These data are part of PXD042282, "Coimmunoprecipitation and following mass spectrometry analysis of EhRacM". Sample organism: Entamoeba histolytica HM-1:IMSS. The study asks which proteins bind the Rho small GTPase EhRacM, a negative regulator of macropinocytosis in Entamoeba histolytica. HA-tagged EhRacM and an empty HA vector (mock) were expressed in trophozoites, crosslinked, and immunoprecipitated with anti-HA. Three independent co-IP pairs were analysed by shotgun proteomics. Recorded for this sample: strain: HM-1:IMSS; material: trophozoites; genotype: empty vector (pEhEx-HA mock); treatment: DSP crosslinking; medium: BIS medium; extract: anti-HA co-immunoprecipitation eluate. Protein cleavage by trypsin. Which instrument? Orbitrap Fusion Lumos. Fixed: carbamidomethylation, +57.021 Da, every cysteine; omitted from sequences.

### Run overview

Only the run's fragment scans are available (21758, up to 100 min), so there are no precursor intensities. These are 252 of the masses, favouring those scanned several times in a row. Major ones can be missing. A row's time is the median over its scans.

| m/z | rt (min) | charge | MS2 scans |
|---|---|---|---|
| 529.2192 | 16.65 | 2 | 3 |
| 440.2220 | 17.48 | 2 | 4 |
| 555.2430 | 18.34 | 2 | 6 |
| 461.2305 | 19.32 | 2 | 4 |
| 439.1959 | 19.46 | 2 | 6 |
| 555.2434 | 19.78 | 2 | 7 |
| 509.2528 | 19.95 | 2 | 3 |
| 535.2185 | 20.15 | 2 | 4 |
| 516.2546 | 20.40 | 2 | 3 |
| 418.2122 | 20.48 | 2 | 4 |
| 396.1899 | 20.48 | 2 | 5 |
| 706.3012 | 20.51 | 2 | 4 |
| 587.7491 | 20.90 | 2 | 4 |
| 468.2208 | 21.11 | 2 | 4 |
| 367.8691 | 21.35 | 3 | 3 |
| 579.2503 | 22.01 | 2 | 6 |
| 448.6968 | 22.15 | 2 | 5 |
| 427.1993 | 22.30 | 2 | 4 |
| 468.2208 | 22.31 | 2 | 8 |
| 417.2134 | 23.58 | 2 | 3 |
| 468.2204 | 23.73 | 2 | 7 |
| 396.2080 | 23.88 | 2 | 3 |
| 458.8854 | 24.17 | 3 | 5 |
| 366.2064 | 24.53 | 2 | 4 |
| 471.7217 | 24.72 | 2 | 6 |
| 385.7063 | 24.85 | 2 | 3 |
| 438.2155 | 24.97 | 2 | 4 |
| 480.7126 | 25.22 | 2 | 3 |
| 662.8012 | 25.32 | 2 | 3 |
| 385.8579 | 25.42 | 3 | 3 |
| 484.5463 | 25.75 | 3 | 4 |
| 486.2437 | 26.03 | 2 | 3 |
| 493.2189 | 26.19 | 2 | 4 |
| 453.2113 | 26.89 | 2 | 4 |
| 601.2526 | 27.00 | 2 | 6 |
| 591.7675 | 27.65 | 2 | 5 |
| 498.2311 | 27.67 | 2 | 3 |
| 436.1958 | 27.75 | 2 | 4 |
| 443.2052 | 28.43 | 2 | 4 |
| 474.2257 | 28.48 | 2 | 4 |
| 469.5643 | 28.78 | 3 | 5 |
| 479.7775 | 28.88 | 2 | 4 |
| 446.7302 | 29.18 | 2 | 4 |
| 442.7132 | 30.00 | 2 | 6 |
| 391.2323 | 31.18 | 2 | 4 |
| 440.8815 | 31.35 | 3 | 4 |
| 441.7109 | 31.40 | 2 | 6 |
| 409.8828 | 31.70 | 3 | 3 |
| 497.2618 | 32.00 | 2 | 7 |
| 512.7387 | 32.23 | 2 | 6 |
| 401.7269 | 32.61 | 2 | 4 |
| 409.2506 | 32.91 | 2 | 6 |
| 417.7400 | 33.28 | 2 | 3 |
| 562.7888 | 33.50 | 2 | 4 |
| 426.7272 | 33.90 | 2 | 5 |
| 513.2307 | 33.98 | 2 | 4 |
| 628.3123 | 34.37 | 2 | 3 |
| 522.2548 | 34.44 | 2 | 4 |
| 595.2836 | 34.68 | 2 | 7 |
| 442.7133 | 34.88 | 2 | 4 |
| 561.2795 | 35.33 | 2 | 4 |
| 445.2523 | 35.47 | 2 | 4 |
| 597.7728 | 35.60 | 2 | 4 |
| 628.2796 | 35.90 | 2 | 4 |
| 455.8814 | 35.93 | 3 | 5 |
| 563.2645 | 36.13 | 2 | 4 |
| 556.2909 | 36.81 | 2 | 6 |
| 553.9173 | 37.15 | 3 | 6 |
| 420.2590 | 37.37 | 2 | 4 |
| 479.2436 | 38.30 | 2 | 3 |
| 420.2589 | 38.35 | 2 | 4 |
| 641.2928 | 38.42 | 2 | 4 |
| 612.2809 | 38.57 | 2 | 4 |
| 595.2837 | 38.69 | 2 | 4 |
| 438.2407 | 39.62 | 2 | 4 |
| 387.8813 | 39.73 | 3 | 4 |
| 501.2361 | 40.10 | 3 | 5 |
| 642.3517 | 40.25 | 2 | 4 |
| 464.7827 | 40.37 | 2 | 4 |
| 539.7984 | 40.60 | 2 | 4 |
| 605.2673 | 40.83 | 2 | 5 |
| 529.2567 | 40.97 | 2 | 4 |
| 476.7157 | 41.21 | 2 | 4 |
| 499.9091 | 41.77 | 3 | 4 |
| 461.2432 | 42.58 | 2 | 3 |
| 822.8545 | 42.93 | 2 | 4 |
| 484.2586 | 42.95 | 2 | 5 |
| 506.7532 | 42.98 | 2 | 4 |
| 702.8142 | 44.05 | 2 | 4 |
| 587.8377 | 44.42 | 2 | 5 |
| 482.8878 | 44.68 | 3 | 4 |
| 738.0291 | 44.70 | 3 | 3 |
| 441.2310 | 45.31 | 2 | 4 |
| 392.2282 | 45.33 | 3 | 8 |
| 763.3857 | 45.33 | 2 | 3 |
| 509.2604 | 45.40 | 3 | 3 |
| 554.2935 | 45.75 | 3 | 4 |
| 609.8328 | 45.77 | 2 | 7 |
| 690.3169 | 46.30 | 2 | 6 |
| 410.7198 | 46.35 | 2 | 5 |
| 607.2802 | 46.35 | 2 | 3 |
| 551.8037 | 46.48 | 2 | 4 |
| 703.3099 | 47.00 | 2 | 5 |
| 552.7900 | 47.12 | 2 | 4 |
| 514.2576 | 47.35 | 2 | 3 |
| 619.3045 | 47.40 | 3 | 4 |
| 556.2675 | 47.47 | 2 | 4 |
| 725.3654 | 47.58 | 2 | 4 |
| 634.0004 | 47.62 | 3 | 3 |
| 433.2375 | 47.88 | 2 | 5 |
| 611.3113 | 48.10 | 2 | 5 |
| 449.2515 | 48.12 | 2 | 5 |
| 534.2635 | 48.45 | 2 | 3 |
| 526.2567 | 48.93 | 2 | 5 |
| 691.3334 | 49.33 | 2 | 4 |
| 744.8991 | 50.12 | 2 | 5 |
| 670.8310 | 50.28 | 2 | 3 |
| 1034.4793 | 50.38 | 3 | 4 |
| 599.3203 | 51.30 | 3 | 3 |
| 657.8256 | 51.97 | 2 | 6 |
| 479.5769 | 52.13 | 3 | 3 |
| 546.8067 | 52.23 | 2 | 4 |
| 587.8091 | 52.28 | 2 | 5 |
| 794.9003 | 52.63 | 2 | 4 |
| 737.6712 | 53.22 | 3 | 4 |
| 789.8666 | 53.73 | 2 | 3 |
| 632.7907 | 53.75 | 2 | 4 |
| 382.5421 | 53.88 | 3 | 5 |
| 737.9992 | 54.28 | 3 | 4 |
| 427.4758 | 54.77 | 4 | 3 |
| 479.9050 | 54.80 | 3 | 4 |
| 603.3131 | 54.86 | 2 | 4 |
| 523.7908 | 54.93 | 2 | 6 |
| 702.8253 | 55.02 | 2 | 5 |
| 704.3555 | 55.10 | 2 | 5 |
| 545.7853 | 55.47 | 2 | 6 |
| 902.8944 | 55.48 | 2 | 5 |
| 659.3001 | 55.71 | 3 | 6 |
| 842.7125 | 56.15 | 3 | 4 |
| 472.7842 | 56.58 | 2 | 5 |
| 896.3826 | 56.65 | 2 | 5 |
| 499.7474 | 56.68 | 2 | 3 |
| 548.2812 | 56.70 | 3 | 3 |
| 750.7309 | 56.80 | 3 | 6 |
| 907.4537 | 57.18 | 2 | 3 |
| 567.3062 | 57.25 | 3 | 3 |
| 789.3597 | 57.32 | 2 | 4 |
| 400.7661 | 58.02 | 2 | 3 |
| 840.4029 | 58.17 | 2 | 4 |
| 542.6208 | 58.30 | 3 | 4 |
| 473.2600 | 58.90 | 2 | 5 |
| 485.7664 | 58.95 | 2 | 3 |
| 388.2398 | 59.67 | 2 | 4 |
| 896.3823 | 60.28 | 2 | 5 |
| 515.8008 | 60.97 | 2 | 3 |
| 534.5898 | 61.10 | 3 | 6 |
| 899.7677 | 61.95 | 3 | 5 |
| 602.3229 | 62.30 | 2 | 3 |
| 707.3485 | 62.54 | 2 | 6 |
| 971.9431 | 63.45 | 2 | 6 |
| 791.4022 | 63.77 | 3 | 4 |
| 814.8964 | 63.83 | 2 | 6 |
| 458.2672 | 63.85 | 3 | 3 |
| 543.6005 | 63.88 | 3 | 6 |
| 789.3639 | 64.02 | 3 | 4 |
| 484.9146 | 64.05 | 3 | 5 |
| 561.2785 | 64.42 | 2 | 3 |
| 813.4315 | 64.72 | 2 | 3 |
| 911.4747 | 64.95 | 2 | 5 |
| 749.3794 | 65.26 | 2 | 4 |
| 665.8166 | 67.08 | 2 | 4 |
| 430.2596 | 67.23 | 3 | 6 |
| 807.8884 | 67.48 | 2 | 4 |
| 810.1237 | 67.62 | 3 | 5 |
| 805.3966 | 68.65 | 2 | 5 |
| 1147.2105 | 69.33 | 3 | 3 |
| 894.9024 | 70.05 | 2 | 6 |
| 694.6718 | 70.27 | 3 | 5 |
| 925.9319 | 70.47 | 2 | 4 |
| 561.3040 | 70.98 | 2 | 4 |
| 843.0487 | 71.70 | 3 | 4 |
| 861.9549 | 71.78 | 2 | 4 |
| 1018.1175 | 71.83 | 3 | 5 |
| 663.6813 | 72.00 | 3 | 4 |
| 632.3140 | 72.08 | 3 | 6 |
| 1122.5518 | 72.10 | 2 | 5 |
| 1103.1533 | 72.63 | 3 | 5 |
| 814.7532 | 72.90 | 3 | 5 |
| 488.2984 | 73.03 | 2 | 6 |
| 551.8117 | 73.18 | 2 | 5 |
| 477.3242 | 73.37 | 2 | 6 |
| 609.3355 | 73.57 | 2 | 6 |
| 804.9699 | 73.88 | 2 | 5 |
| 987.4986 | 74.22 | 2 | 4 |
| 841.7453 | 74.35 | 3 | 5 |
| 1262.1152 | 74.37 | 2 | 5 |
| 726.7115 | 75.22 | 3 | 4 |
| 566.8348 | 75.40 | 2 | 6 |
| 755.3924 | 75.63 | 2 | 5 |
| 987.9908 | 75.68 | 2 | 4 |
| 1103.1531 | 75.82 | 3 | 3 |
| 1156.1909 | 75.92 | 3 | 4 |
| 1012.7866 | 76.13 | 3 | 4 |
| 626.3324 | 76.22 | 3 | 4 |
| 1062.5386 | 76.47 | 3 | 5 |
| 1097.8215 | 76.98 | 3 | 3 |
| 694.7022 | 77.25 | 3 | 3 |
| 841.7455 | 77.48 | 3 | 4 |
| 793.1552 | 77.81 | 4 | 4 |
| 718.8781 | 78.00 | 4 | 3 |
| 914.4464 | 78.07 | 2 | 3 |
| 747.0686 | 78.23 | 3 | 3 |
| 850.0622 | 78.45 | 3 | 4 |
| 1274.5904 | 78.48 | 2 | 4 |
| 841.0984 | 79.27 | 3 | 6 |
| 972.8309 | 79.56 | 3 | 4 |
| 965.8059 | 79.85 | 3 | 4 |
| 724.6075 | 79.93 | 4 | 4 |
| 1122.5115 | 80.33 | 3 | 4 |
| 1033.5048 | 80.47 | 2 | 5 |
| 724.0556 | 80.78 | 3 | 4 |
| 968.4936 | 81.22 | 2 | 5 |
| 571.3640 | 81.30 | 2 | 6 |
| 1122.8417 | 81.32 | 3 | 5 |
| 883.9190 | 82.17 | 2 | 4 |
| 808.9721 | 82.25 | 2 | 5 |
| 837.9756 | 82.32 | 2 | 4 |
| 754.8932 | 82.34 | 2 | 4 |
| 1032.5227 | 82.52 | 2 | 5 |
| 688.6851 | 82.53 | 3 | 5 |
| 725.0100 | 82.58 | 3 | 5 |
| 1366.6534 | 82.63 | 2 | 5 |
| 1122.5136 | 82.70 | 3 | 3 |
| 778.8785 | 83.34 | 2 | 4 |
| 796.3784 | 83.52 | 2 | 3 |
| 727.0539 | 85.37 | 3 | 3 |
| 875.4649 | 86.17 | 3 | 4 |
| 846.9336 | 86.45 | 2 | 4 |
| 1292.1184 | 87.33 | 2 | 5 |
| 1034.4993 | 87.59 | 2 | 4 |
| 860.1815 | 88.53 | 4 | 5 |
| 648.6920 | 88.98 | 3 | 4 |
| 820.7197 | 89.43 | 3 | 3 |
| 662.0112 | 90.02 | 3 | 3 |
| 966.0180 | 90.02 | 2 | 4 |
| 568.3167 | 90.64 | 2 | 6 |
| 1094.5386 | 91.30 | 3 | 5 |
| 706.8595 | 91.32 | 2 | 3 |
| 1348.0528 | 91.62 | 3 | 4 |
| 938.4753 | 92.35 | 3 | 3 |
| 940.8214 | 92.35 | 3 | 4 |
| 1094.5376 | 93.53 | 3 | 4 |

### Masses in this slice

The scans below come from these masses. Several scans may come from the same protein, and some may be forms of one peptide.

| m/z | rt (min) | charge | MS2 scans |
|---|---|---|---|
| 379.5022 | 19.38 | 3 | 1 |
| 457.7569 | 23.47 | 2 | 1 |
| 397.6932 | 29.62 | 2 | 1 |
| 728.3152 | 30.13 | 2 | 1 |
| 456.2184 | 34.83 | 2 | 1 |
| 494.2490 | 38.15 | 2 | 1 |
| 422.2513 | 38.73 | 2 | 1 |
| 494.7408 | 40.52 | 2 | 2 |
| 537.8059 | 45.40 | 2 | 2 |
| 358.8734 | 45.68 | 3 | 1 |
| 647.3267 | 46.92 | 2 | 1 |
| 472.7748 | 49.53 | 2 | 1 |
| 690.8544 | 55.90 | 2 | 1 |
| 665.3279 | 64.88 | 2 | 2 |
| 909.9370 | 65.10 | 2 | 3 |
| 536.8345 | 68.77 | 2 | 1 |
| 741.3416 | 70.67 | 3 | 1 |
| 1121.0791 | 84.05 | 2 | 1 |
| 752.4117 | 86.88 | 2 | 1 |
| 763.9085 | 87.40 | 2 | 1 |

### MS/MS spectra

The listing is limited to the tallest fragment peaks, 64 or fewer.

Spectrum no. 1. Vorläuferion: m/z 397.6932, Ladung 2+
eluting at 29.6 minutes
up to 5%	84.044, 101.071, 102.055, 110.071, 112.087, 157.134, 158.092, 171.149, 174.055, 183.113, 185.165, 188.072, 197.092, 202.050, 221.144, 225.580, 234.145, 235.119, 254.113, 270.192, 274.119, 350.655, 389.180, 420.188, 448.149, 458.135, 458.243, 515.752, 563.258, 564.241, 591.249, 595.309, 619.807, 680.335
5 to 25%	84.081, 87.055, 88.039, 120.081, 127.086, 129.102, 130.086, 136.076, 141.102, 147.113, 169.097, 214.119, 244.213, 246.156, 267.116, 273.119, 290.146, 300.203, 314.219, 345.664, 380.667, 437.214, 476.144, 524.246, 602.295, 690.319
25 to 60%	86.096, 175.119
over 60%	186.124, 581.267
Interpretation: NVGSFDR (confidence 99%)
From: Uncharacterized protein (EHI_044360, C4M783)
Labelled peaks:
y5	581.27
a2	186.12
y1	175.12
imm D	88.04
b2	214.12
imm F	120.08
y4	524.25
a1	87.06
y2	290.15
y2-NH3	273.12
y3	437.21
y5-H2O	563.26
y5-NH3	564.24
y6	680.34
y1-NH3	158.09
y3-NH3	420.19
b2-NH3	197.09
imm R-NH3	112.09
precursor-NH3++	389.18
b3-NH3	254.11

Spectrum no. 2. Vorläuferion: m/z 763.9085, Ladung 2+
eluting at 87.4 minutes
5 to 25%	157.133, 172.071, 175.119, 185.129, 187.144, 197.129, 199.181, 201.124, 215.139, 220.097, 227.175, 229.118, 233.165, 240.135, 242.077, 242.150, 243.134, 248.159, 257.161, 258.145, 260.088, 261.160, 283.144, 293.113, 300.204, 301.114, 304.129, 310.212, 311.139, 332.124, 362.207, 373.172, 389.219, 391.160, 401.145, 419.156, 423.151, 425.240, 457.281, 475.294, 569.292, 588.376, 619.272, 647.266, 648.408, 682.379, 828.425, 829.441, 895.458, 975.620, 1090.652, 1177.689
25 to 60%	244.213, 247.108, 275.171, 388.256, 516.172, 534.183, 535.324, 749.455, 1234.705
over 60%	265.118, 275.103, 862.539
Interpretation: EYGSDILTIFLQK (confidence 99%)
From: Vacuolar protein sorting-associated protein 51 homolog (EHI_124320, B1N351)
Labelled peaks:
a2	265.12
y7	862.54
b2-H2O	275.10
y6	749.46
y4	535.32
b5-H2O	534.18
y11	1234.71
y3	388.26
y2	275.17
y2-NH3	258.15
y5	648.41
GSD-H2O internal	242.08
b3-H2O	332.12
y8	975.62
LT internal	215.14
DI-CO internal	201.12
IF internal	261.16
y9	1090.65
y2-H2O	257.16
b2	293.11
LQ internal	242.15
GSD internal	260.09
IF-CO internal	233.17
LTIF internal	475.29
b6-H2O	647.27
b4-H2O	419.16
y10	1177.69
TIF internal	362.21
DI internal	229.12
FLQ internal	389.22
LT-H2O internal	197.13
GSDI internal	373.17
IL internal	227.18
YGSD internal	423.15
IL-CO internal	199.18
LT-CO internal	187.14

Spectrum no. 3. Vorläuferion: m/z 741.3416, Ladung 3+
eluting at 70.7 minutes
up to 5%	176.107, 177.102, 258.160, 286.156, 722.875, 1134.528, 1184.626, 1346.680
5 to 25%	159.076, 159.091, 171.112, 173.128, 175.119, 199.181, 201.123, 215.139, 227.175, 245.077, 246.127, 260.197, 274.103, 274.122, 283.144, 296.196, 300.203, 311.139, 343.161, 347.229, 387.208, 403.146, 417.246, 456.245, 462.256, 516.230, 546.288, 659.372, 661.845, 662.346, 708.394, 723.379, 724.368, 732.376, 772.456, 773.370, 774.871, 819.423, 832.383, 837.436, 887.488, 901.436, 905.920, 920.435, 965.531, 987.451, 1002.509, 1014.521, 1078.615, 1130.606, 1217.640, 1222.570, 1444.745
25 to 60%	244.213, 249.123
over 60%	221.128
Interpretation: TFYFDSDESKDDLIELER (confidence 99%)
From: Vacuolar protein sorting-associated protein 51 homolog (EHI_124320, B1N351)
Labelled peaks:
a2	221.13
b2	249.12
y16++	987.45
y15++	905.92
y8	1002.51
FY-CO internal	283.14
y14++	832.38
LI-CO internal	199.18
y4	546.29
DE internal	245.08
y10	1217.64
y1	175.12
y13++	774.87
y7	887.49
y6	772.46
y9	1130.61
LI internal	227.18
y5	659.37
y3	417.25
FY internal	311.14
y11	1346.68

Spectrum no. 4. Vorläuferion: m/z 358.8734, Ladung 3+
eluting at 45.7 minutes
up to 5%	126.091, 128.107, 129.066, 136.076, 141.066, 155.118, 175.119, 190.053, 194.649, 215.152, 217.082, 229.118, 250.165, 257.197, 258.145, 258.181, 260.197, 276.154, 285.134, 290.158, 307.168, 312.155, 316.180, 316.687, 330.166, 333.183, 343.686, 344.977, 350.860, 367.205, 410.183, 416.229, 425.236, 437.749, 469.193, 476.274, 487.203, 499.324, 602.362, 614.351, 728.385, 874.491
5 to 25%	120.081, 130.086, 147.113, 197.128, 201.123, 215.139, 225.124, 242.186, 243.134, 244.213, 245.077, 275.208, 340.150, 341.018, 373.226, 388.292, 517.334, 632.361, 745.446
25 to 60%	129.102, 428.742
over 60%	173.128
Interpretation: EVTEVIEKK (confidence 80%); else none of these (confidence 20%)
Labelled peaks:
y1-H2O	129.10
y1	147.11
a2	201.12
y2	275.21
y1-NH3	130.09
y4	517.33
y6	745.45
y6++	373.23
y4-H2O	499.32
y4-H2O++	250.17
b2	229.12
y2-H2O	257.20
b3	330.17
y2-NH3	258.18
b3-H2O	312.16

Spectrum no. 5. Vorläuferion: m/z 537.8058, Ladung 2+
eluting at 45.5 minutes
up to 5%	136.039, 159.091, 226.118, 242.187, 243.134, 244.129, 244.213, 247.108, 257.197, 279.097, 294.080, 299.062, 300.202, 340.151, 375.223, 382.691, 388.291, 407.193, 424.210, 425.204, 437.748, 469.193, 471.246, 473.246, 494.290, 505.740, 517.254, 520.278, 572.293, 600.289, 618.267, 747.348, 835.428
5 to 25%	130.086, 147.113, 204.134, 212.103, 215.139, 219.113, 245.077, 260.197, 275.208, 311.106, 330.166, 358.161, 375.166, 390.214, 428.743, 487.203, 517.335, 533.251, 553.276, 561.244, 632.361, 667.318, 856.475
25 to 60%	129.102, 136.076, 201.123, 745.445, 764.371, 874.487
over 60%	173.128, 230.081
Interpretation: TVEILDSVAK (confidence 55%); else none of these (confidence 45%)
From: GRAM domain-containing protein (EHI_044200, C4M792), if the peptide is right
Labelled peaks:
a2	173.13
y8	874.49
y1-H2O	129.10
b2	201.12
y7	745.45
y6	632.36
y8-H2O	856.48
y1	147.11
y8-H2O++	428.74
b3	330.17
y1-NH3	130.09
EILD internal	471.25
y8++	437.75
Likely also present: YM[Oxidation]PNYWGK, 2+, precursor 537.74. Ions: y2 204.13, b2 311.11, y3 390.21, y4 553.28, y5 667.32, y6 764.37

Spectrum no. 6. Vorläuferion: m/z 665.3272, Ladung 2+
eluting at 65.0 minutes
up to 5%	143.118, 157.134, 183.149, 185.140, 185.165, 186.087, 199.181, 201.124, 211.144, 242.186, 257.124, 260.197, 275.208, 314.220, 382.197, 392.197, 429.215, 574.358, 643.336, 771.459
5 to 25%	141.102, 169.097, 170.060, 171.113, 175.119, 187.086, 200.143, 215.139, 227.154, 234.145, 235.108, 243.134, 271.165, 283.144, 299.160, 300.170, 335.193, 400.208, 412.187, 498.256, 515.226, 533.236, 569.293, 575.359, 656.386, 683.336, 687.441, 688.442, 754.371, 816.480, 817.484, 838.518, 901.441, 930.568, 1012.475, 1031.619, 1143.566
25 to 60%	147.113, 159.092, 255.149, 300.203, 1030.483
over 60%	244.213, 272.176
Interpretation: WIEFANAYTSK (confidence 99%)
From: Vacuolar protein sorting-associated protein 51 homolog (EHI_124320, B1N351)
Labelled peaks:
a2	272.18
imm W	159.09
y9	1030.48
y1	147.11
y8	901.44
y3	335.19
y7	754.37
y4	498.26
y6	683.34
b2	300.17
y10	1143.57
y9-H2O	1012.48
y5	569.29
y2	234.15
IE internal	243.13
IE-CO internal	215.14
AY internal	235.11
AN internal	186.09
b3	429.22
ANA internal	257.12

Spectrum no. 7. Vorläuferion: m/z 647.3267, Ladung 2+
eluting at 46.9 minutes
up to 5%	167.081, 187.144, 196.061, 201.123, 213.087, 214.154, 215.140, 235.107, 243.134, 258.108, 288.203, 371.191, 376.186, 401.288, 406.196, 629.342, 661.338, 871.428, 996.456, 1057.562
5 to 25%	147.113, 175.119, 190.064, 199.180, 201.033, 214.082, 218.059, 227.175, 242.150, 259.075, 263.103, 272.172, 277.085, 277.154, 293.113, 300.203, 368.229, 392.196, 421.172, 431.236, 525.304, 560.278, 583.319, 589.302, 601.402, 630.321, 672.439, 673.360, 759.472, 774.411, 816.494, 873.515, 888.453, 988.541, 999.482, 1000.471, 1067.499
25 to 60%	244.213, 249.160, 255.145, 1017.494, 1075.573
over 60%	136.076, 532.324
Interpretation: YIENTIENAAR (confidence 99%)
From: Vacuolar protein sorting-associated protein 51 homolog (EHI_124320, B1N351)
Labelled peaks:
imm Y	136.08
a2	249.16
y9	1017.49
y1	175.12
y8	888.45
y5	560.28
b2	277.15
y6	673.36
y9-NH3	1000.47
y7	774.41
y4	431.24
y9-H2O	999.48
y8-NH3	871.43
b3	406.20
Likely also present: GCSDGGSATVLLR, 2+, precursor 646.82. Ions: b2 218.06, y2 288.20, y3 401.29, y5 601.40, y6 672.44, y7 759.47, y8 816.49, y9 873.52, y10 988.54, y11 1075.57

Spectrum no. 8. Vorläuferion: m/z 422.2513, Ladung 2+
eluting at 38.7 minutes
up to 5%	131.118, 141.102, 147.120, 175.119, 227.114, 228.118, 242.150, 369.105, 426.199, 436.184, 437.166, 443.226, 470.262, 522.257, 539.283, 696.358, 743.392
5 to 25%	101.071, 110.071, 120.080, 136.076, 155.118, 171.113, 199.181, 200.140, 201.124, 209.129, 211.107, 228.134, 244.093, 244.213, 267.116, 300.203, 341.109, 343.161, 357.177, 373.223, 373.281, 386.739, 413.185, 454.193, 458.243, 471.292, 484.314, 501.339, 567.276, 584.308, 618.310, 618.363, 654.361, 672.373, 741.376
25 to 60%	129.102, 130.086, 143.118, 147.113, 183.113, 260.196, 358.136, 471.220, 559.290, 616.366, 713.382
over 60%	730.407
Interpretation: LNDQIIK (confidence 99%)
From: Uncharacterized protein (EHI_044360, C4M783)
Labelled peaks:
y6	730.41
y1	147.11
y5	616.37
NDQ internal	358.14
y1-NH3	130.09
y1-H2O	129.10
b4	471.22
y2	260.20
y6-NH3	713.38
DQ internal	244.09
DQI internal	357.18
b4-NH3	454.19
y4	501.34
b2-NH3	211.11
b2	228.13
y3	373.28
imm Q	101.07
a2	200.14
b3	343.16
y4-NH3	484.31
b5	584.31
b5-NH3	567.28
QI internal	242.15
DQII internal	470.26
a4	443.23

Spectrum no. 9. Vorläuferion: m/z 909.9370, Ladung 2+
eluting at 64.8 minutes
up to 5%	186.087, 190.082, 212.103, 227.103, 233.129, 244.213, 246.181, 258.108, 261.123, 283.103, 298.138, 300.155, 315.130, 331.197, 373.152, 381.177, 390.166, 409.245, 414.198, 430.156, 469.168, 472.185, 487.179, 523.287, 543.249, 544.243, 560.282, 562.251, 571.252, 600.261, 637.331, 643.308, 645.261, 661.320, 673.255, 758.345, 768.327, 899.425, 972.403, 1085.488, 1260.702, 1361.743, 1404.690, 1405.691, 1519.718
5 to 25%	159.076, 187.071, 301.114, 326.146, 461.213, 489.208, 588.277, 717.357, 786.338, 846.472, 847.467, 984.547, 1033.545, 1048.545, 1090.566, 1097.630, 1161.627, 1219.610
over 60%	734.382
Interpretation: unidentified

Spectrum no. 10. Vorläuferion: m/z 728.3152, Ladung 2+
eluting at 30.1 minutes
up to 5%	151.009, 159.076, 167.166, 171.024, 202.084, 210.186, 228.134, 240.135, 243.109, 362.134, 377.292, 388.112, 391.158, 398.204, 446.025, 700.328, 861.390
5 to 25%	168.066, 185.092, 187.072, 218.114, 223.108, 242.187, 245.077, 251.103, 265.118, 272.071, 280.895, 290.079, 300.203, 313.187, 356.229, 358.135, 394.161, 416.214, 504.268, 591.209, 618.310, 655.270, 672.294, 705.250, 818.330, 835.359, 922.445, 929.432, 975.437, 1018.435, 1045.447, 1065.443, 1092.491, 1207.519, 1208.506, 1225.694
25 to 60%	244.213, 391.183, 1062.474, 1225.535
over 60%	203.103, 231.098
Interpretation: TEYSNNENLKED (confidence 99%)
From: Tetraspanin family protein (EHI_133990, C4M1M8)
Labelled peaks:
a2	203.10
b2	231.10
y3	391.18
y10	1225.54
y9	1062.47
y2-H2O	245.08
y8	975.44
YS-CO internal	223.11
y10-NH3	1208.51
b3	394.16
y4	504.27
y10-H2O	1207.52
y9-NH3	1045.45
y5	618.31
YS internal	251.10
LK internal	242.19
NNE internal	358.14
b9	1065.44
NLK internal	356.23
SN internal	202.08
y7	861.39
NL internal	228.13

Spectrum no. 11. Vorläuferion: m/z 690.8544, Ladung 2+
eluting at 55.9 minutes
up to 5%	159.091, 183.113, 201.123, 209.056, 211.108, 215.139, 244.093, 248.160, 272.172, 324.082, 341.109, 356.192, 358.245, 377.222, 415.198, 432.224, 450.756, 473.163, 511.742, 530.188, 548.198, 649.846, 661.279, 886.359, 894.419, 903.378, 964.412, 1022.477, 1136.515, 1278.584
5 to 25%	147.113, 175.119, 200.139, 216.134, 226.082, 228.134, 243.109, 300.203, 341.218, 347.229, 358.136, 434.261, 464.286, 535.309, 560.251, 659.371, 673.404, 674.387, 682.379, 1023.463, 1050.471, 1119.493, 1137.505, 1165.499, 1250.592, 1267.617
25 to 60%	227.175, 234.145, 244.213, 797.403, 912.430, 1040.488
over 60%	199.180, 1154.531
Interpretation: ILNQDDFTSISK (confidence 99%)
From: Uncharacterized protein (EHI_044360, C4M783)
Labelled peaks:
a2	199.18
y10	1154.53
y8	912.43
b2	227.18
y2	234.15
y9	1040.49
y7	797.40
y4	434.26
y5	535.31
y1	147.11
NQ internal	243.11
y6	682.38
y10-NH3	1137.51
y11	1267.62
y9-NH3	1023.46
LN internal	228.13
y3	347.23
b3	341.22
y11-NH3	1250.59
y2-H2O	216.13
NQD internal	358.14
LN-CO internal	200.14
y10-H2O	1136.52
y9-H2O	1022.48
y9-H2O++	511.74
NQDD internal	473.16
y8-H2O	894.42
SI-H2O internal	183.11
QD internal	244.09
SI internal	201.12
LNQ internal	356.19

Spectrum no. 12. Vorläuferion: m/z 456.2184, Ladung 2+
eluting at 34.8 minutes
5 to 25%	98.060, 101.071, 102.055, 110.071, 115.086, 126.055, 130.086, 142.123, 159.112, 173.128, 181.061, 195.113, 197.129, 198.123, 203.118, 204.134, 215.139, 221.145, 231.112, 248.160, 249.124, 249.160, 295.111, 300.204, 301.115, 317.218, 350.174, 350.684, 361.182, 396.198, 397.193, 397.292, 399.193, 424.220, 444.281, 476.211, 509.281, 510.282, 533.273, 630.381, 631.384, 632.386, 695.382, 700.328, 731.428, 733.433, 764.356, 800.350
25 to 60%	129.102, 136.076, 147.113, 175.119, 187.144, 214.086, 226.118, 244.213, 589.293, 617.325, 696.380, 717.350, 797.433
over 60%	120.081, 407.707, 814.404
Interpretation: FM[Oxidation]ANDLGK (confidence 99%)
From: Vacuolar protein sorting-associated protein 51 homolog (EHI_124320, B1N351)
Labelled peaks:
imm F	120.08
y1-H2O	129.10
y6	617.33
y1	147.11
y2	204.13
y1-NH3	130.09
b2-CH4SO	231.11
y3	317.22
precursor-CH4SO++	424.22
y7	764.36
b2	295.11

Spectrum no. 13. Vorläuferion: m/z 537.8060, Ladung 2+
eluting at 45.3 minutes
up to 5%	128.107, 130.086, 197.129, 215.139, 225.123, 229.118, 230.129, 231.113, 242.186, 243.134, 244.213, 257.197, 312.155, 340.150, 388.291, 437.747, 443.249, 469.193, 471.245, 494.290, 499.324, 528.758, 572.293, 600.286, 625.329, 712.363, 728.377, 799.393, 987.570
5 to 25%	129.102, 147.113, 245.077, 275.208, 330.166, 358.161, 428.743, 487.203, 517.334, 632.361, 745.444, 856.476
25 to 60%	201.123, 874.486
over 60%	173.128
Interpretation: TVEILDSVAK (confidence 75%); else none of these (confidence 25%)
From: GRAM domain-containing protein (EHI_044200, C4M792), if the peptide is right
Labelled peaks:
a2	173.13
y8	874.49
b2	201.12
y7	745.44
y1-H2O	129.10
y6	632.36
y8-H2O++	428.74
y8-H2O	856.48
b3	330.17
y1	147.11
EI-CO internal	215.14
EI internal	243.13
y1-NH3	130.09
EILD internal	471.25
y8++	437.75
b4	443.25
EI-H2O internal	225.12
b3-H2O	312.16
VE internal	229.12

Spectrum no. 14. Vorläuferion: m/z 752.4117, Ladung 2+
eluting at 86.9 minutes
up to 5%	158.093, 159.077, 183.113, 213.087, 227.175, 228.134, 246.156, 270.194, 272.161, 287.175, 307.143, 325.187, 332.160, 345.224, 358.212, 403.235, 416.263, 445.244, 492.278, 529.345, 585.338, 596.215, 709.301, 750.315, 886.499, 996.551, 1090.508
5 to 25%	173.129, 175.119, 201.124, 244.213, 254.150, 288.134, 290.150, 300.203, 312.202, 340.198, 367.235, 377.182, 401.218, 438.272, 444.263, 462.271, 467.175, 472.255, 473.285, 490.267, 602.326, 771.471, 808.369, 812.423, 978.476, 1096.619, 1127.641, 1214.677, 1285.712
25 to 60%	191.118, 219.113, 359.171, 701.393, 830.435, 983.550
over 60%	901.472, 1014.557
Interpretation: AFASILAEVEGAVAR (confidence 99%)
From: Vacuolar protein sorting-associated protein 51 homolog (EHI_124320, B1N351)
Labelled peaks:
y10	1014.56
y9	901.47
b2	219.11
y8	830.44
b4-H2O	359.17
a2	191.12
y7	701.39
y5	473.29
y12	1214.68
y6	602.33
y11	1127.64
b5-H2O	472.26
b3	290.15
b4	377.18
y1	175.12
ASI-H2O internal	254.15
y13	1285.71
SI internal	201.12
SI-CO internal	173.13
b5	490.27
a5	462.27
y8-H2O	812.42
ASI internal	272.16
y2	246.16
GAV internal	228.13
y4	416.26
AS internal	159.08
y1-NH3	158.09
y10-H2O	996.55
b6-H2O	585.34
SI-H2O internal	183.11
y3	345.22
IL internal	227.18

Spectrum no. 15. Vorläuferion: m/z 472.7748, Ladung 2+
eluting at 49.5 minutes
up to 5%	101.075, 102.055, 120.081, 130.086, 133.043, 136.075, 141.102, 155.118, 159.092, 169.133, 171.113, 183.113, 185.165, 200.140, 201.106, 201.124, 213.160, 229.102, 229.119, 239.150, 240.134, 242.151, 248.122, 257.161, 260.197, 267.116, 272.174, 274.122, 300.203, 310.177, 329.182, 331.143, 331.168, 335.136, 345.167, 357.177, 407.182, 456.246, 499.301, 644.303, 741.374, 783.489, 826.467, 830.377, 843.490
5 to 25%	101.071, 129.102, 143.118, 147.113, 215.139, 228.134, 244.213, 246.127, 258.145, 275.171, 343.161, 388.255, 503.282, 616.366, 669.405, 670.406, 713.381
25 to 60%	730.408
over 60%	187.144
Interpretation: TLNLDIQK (confidence 99%)
From: Uncharacterized protein (EHI_044360, C4M783)
Labelled peaks:
a2	187.14
y6	730.41
LN internal	228.13
b2	215.14
y2	275.17
NLD internal	343.16
imm Q	101.07
y5	616.37
y1	147.11
y2-NH3	258.15
y1-H2O	129.10
y4	503.28
y3	388.26
y6-NH3	713.38
y2-H2O	257.16
LNLD internal	456.25
y1-NH3	130.09
LN-CO internal	200.14
LD-CO internal	201.12
b3	329.18
y7	843.49
LD internal	229.12
IQ internal	242.15
DIQ internal	357.18
y7-NH3	826.47

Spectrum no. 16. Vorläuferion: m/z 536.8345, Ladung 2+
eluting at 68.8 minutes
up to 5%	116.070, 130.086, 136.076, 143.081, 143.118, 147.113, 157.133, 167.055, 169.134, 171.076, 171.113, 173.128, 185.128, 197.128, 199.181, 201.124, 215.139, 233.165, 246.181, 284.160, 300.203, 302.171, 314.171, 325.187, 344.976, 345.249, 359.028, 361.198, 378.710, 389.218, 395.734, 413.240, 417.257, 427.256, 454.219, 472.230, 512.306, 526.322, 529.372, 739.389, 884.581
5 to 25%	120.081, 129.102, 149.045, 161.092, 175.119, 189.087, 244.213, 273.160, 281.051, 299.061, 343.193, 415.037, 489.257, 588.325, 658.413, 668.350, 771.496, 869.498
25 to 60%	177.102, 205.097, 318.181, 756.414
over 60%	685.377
Interpretation: TSIIEAIVVK (confidence 90%)
From: Vacuolar protein sorting-associated protein 51 homolog (EHI_124320, B1N351)
Labelled peaks:
y7	771.50
y6	658.41
y1-H2O	129.10
b2	189.09
a2	161.09
b3-H2O	284.16
y1	147.11
y8	884.58
y3	345.25
y1-NH3	130.09
y5	529.37
y2	246.18
b2-H2O	171.08
b3	302.17
Likely also present: GFLAPVQWR, 2+, precursor 537.30. Ions: y1 175.12, b2 205.10, b3 318.18, y2 361.20, b4 389.22, y3 489.26, y4 588.33, y5 685.38, y6 756.41, y7 869.50

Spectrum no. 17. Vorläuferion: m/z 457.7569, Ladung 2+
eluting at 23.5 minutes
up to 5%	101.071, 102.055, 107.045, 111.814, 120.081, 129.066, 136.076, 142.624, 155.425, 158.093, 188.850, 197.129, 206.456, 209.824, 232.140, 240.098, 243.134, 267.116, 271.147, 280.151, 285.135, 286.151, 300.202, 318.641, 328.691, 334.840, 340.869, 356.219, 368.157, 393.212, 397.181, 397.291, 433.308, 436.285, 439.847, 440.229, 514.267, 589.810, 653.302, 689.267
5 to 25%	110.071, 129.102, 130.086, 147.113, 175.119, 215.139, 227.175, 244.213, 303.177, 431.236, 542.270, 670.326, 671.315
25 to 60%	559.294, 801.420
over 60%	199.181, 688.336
Interpretation: LLEQQQR (confidence 99%)
From: GRAM domain-containing protein (EHI_044200, C4M792)
Labelled peaks:
y5	688.34
a2	199.18
y4	559.29
y6	801.42
b2	227.18
y1	175.12
y3	431.24
y5-H2O	670.33
y5-NH3	671.32
LE-CO internal	215.14
y4-NH3	542.27
y2	303.18
imm E	102.06
y1-NH3	158.09
LE internal	243.13
y2-NH3	286.15
imm Q	101.07
y4++	280.15
b3	356.22

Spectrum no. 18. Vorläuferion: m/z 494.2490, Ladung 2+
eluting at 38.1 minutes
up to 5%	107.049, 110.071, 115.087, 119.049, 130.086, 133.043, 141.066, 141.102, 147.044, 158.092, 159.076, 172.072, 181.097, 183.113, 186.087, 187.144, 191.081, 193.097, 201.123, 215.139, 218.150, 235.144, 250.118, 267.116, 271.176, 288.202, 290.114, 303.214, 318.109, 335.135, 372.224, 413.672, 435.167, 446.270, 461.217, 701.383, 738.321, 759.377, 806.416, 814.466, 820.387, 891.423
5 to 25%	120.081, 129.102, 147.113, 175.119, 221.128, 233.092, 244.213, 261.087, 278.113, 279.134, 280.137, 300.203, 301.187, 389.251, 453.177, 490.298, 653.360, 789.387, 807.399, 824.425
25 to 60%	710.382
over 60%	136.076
Interpretation: YNGYTTLR (confidence 99%)
From: Uncharacterized protein (EHI_044360, C4M783)
Labelled peaks:
imm Y	136.08
y6	710.38
y4	490.30
y7	824.43
y1	175.12
y7-NH3	807.40
b2	278.11
y3	389.25
b2-NH3	261.09
y5	653.36
b3	335.14
a2	250.12
y2-NH3	271.18
y1-NH3	158.09
y2	288.20
TL-CO internal	187.14
TL internal	215.14
b3-NH3	318.11
y7-H2O	806.42
y3-NH3	372.22
NG internal	172.07

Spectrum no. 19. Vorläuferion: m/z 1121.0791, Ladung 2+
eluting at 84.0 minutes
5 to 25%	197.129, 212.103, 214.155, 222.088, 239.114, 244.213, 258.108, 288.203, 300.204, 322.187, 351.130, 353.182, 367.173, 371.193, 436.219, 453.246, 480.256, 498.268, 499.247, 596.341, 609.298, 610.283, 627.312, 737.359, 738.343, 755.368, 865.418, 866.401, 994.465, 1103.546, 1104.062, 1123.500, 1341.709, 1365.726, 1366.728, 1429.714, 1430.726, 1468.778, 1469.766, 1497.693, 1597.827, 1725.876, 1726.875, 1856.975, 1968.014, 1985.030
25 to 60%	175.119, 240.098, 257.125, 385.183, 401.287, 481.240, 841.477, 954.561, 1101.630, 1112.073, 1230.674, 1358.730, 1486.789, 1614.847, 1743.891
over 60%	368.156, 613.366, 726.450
Interpretation: QQQIEQQQEFLDLPDILR (confidence 99%)
From: Vacuolar protein sorting-associated protein 51 homolog (EHI_124320, B1N351)
Labelled peaks:
y6	726.45
y5	613.37
b3-NH3	368.16
y14	1743.89
b2-NH3	240.10
b2	257.13
y11	1358.73
y7	841.48
y9	1101.63
precursor-H2O++	1112.07
b3	385.18
y12	1486.79
y10	1230.67
y3	401.29
b4-NH3	481.24
y13	1614.85
y8	954.56
y1	175.12
y13-NH3	1597.83
b3-H2O	367.17
y15	1856.98
b2-H2O	239.11
y12-NH3	1469.77
b5-NH3	610.28
b5-H2O	609.30
b4-H2O	480.26
y2	288.20
y11-NH3	1341.71
QIE internal	371.19
y14-NH3	1726.88
b12-H2O	1497.69
b5	627.31
y16	1985.03
b7-NH3	866.40
b9-NH3	1123.50
b6-H2O	737.36
b6-NH3	738.34
b4	498.27
y12-H2O	1468.78
EQ internal	258.11
QIE-H2O internal	353.18
y16-NH3	1968.01
y5-NH3	596.34
b6	755.37
b7-H2O	865.42
QQIE internal	499.25
b8-NH3	994.47

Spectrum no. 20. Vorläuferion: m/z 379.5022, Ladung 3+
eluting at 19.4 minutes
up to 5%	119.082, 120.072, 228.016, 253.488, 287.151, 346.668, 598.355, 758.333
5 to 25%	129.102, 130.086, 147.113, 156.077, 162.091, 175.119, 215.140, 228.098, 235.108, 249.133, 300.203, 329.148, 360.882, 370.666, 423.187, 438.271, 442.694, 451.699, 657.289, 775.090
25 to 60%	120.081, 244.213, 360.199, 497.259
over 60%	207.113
Interpretation: SFGSTCHGAGR (confidence 99%)
From: RNA-splicing ligase RtcB homolog 2 (EHI_184560, C4M6T2) (or a close relative)
Labelled peaks:
a2	207.11
imm F	120.08
y4	360.20
y5	497.26
y9++	451.70
y6	657.29
y9-H2O++	442.69
y5++	249.13
y8++	423.19
y6++	329.15
b2	235.11
y1	175.12
y7-H2O++	370.67
y7	758.33

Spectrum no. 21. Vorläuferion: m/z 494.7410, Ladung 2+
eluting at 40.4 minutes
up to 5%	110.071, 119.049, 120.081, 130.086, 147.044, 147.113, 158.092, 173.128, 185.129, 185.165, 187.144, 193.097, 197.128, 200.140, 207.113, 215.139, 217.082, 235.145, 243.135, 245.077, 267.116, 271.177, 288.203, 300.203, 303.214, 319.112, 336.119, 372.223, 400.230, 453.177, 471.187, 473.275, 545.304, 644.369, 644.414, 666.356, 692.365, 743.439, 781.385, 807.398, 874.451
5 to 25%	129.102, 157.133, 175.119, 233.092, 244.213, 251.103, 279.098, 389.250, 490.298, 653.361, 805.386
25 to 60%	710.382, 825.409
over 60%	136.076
Compared with scan 18, the neutral mass is about 0.98 Da heavier. Shared peaks include that scan's y1, y2, y3, y4, y5 and y6. Moved by the same mass: that scan's b2 to 279.10, b3 to 336.12, y7 to 825.41.
Interpretation: YN[Deamidated]GYTTLR (confidence 99%)
From: Uncharacterized protein (EHI_044360, C4M783)
Labelled peaks:
imm Y	136.08
y6	710.38
y7	825.41
y4	490.30
a2	251.10
y1	175.12
b2	279.10
y5	653.36
y3	389.25
y7-H2O	807.40
b3	336.12
TL internal	215.14
y2-NH3	271.18
TL-CO internal	187.14
y2	288.20
y1-NH3	158.09
y3-NH3	372.22
y4-NH3	473.28
TL-H2O internal	197.13

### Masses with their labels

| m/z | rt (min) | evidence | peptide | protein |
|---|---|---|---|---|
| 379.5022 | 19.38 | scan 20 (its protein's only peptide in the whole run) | SFGSTCHGAGR | EHI_184560 (or a close relative) (rests on one peptide) |
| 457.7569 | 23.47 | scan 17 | LLEQQQR | GRAM domain-containing protein (C4M792) |
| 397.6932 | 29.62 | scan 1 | NVGSFDR | Uncharacterized protein (C4M783) |
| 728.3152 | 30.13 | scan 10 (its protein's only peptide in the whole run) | TEYSNNENLKED | Tetraspanin family protein (C4M1M8) (rests on one peptide) |
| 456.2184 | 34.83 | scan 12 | FM[Oxidation]ANDLGK | Vacuolar protein sorting-associated protein 51 homolog (B1N351) |
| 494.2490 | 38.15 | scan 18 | YNGYTTLR | Uncharacterized protein (C4M783) |
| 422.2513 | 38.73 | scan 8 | LNDQIIK | Uncharacterized protein (C4M783) |
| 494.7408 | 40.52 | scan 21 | YN[Deamidated]GYTTLR | Uncharacterized protein (C4M783) |
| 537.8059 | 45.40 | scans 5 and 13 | TVEILDSVAK (uncertain) | GRAM domain-containing protein (C4M792), if the peptide is right |
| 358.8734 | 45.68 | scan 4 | EVTEVIEKK (uncertain) | - |
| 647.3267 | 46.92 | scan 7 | YIENTIENAAR | Vacuolar protein sorting-associated protein 51 homolog (B1N351) |
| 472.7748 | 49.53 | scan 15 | TLNLDIQK | Uncharacterized protein (C4M783) |
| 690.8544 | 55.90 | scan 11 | ILNQDDFTSISK | Uncharacterized protein (C4M783) |
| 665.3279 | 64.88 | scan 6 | WIEFANAYTSK | Vacuolar protein sorting-associated protein 51 homolog (B1N351) |
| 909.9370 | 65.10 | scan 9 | unknown | - |
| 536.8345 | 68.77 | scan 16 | TSIIEAIVVK | Vacuolar protein sorting-associated protein 51 homolog (B1N351) |
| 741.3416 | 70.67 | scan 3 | TFYFDSDESKDDLIELER | Vacuolar protein sorting-associated protein 51 homolog (B1N351) |
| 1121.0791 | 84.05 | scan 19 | QQQIEQQQEFLDLPDILR | Vacuolar protein sorting-associated protein 51 homolog (B1N351) |
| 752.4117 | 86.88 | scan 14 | AFASILAEVEGAVAR | Vacuolar protein sorting-associated protein 51 homolog (B1N351) |
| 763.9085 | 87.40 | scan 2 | EYGSDILTIFLQK | Vacuolar protein sorting-associated protein 51 homolog (B1N351) |

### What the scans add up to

- Scans 1, 8, 11, 15, 18 and 21: 5 peptides of Uncharacterized protein (EHI_044360, C4M783). These scans cover residues 44-51, 79-86, 152-163, 173-179 and 182-188 of its 262 residues.
- Scans 2, 3, 6, 7, 12, 14, 16 and 19: 8 peptides of Vacuolar protein sorting-associated protein 51 homolog (EHI_124320, B1N351). These scans cover residues 10-17, 103-120, 128-138, 150-164, 325-335, 413-425 and 551-578 of its 666 residues.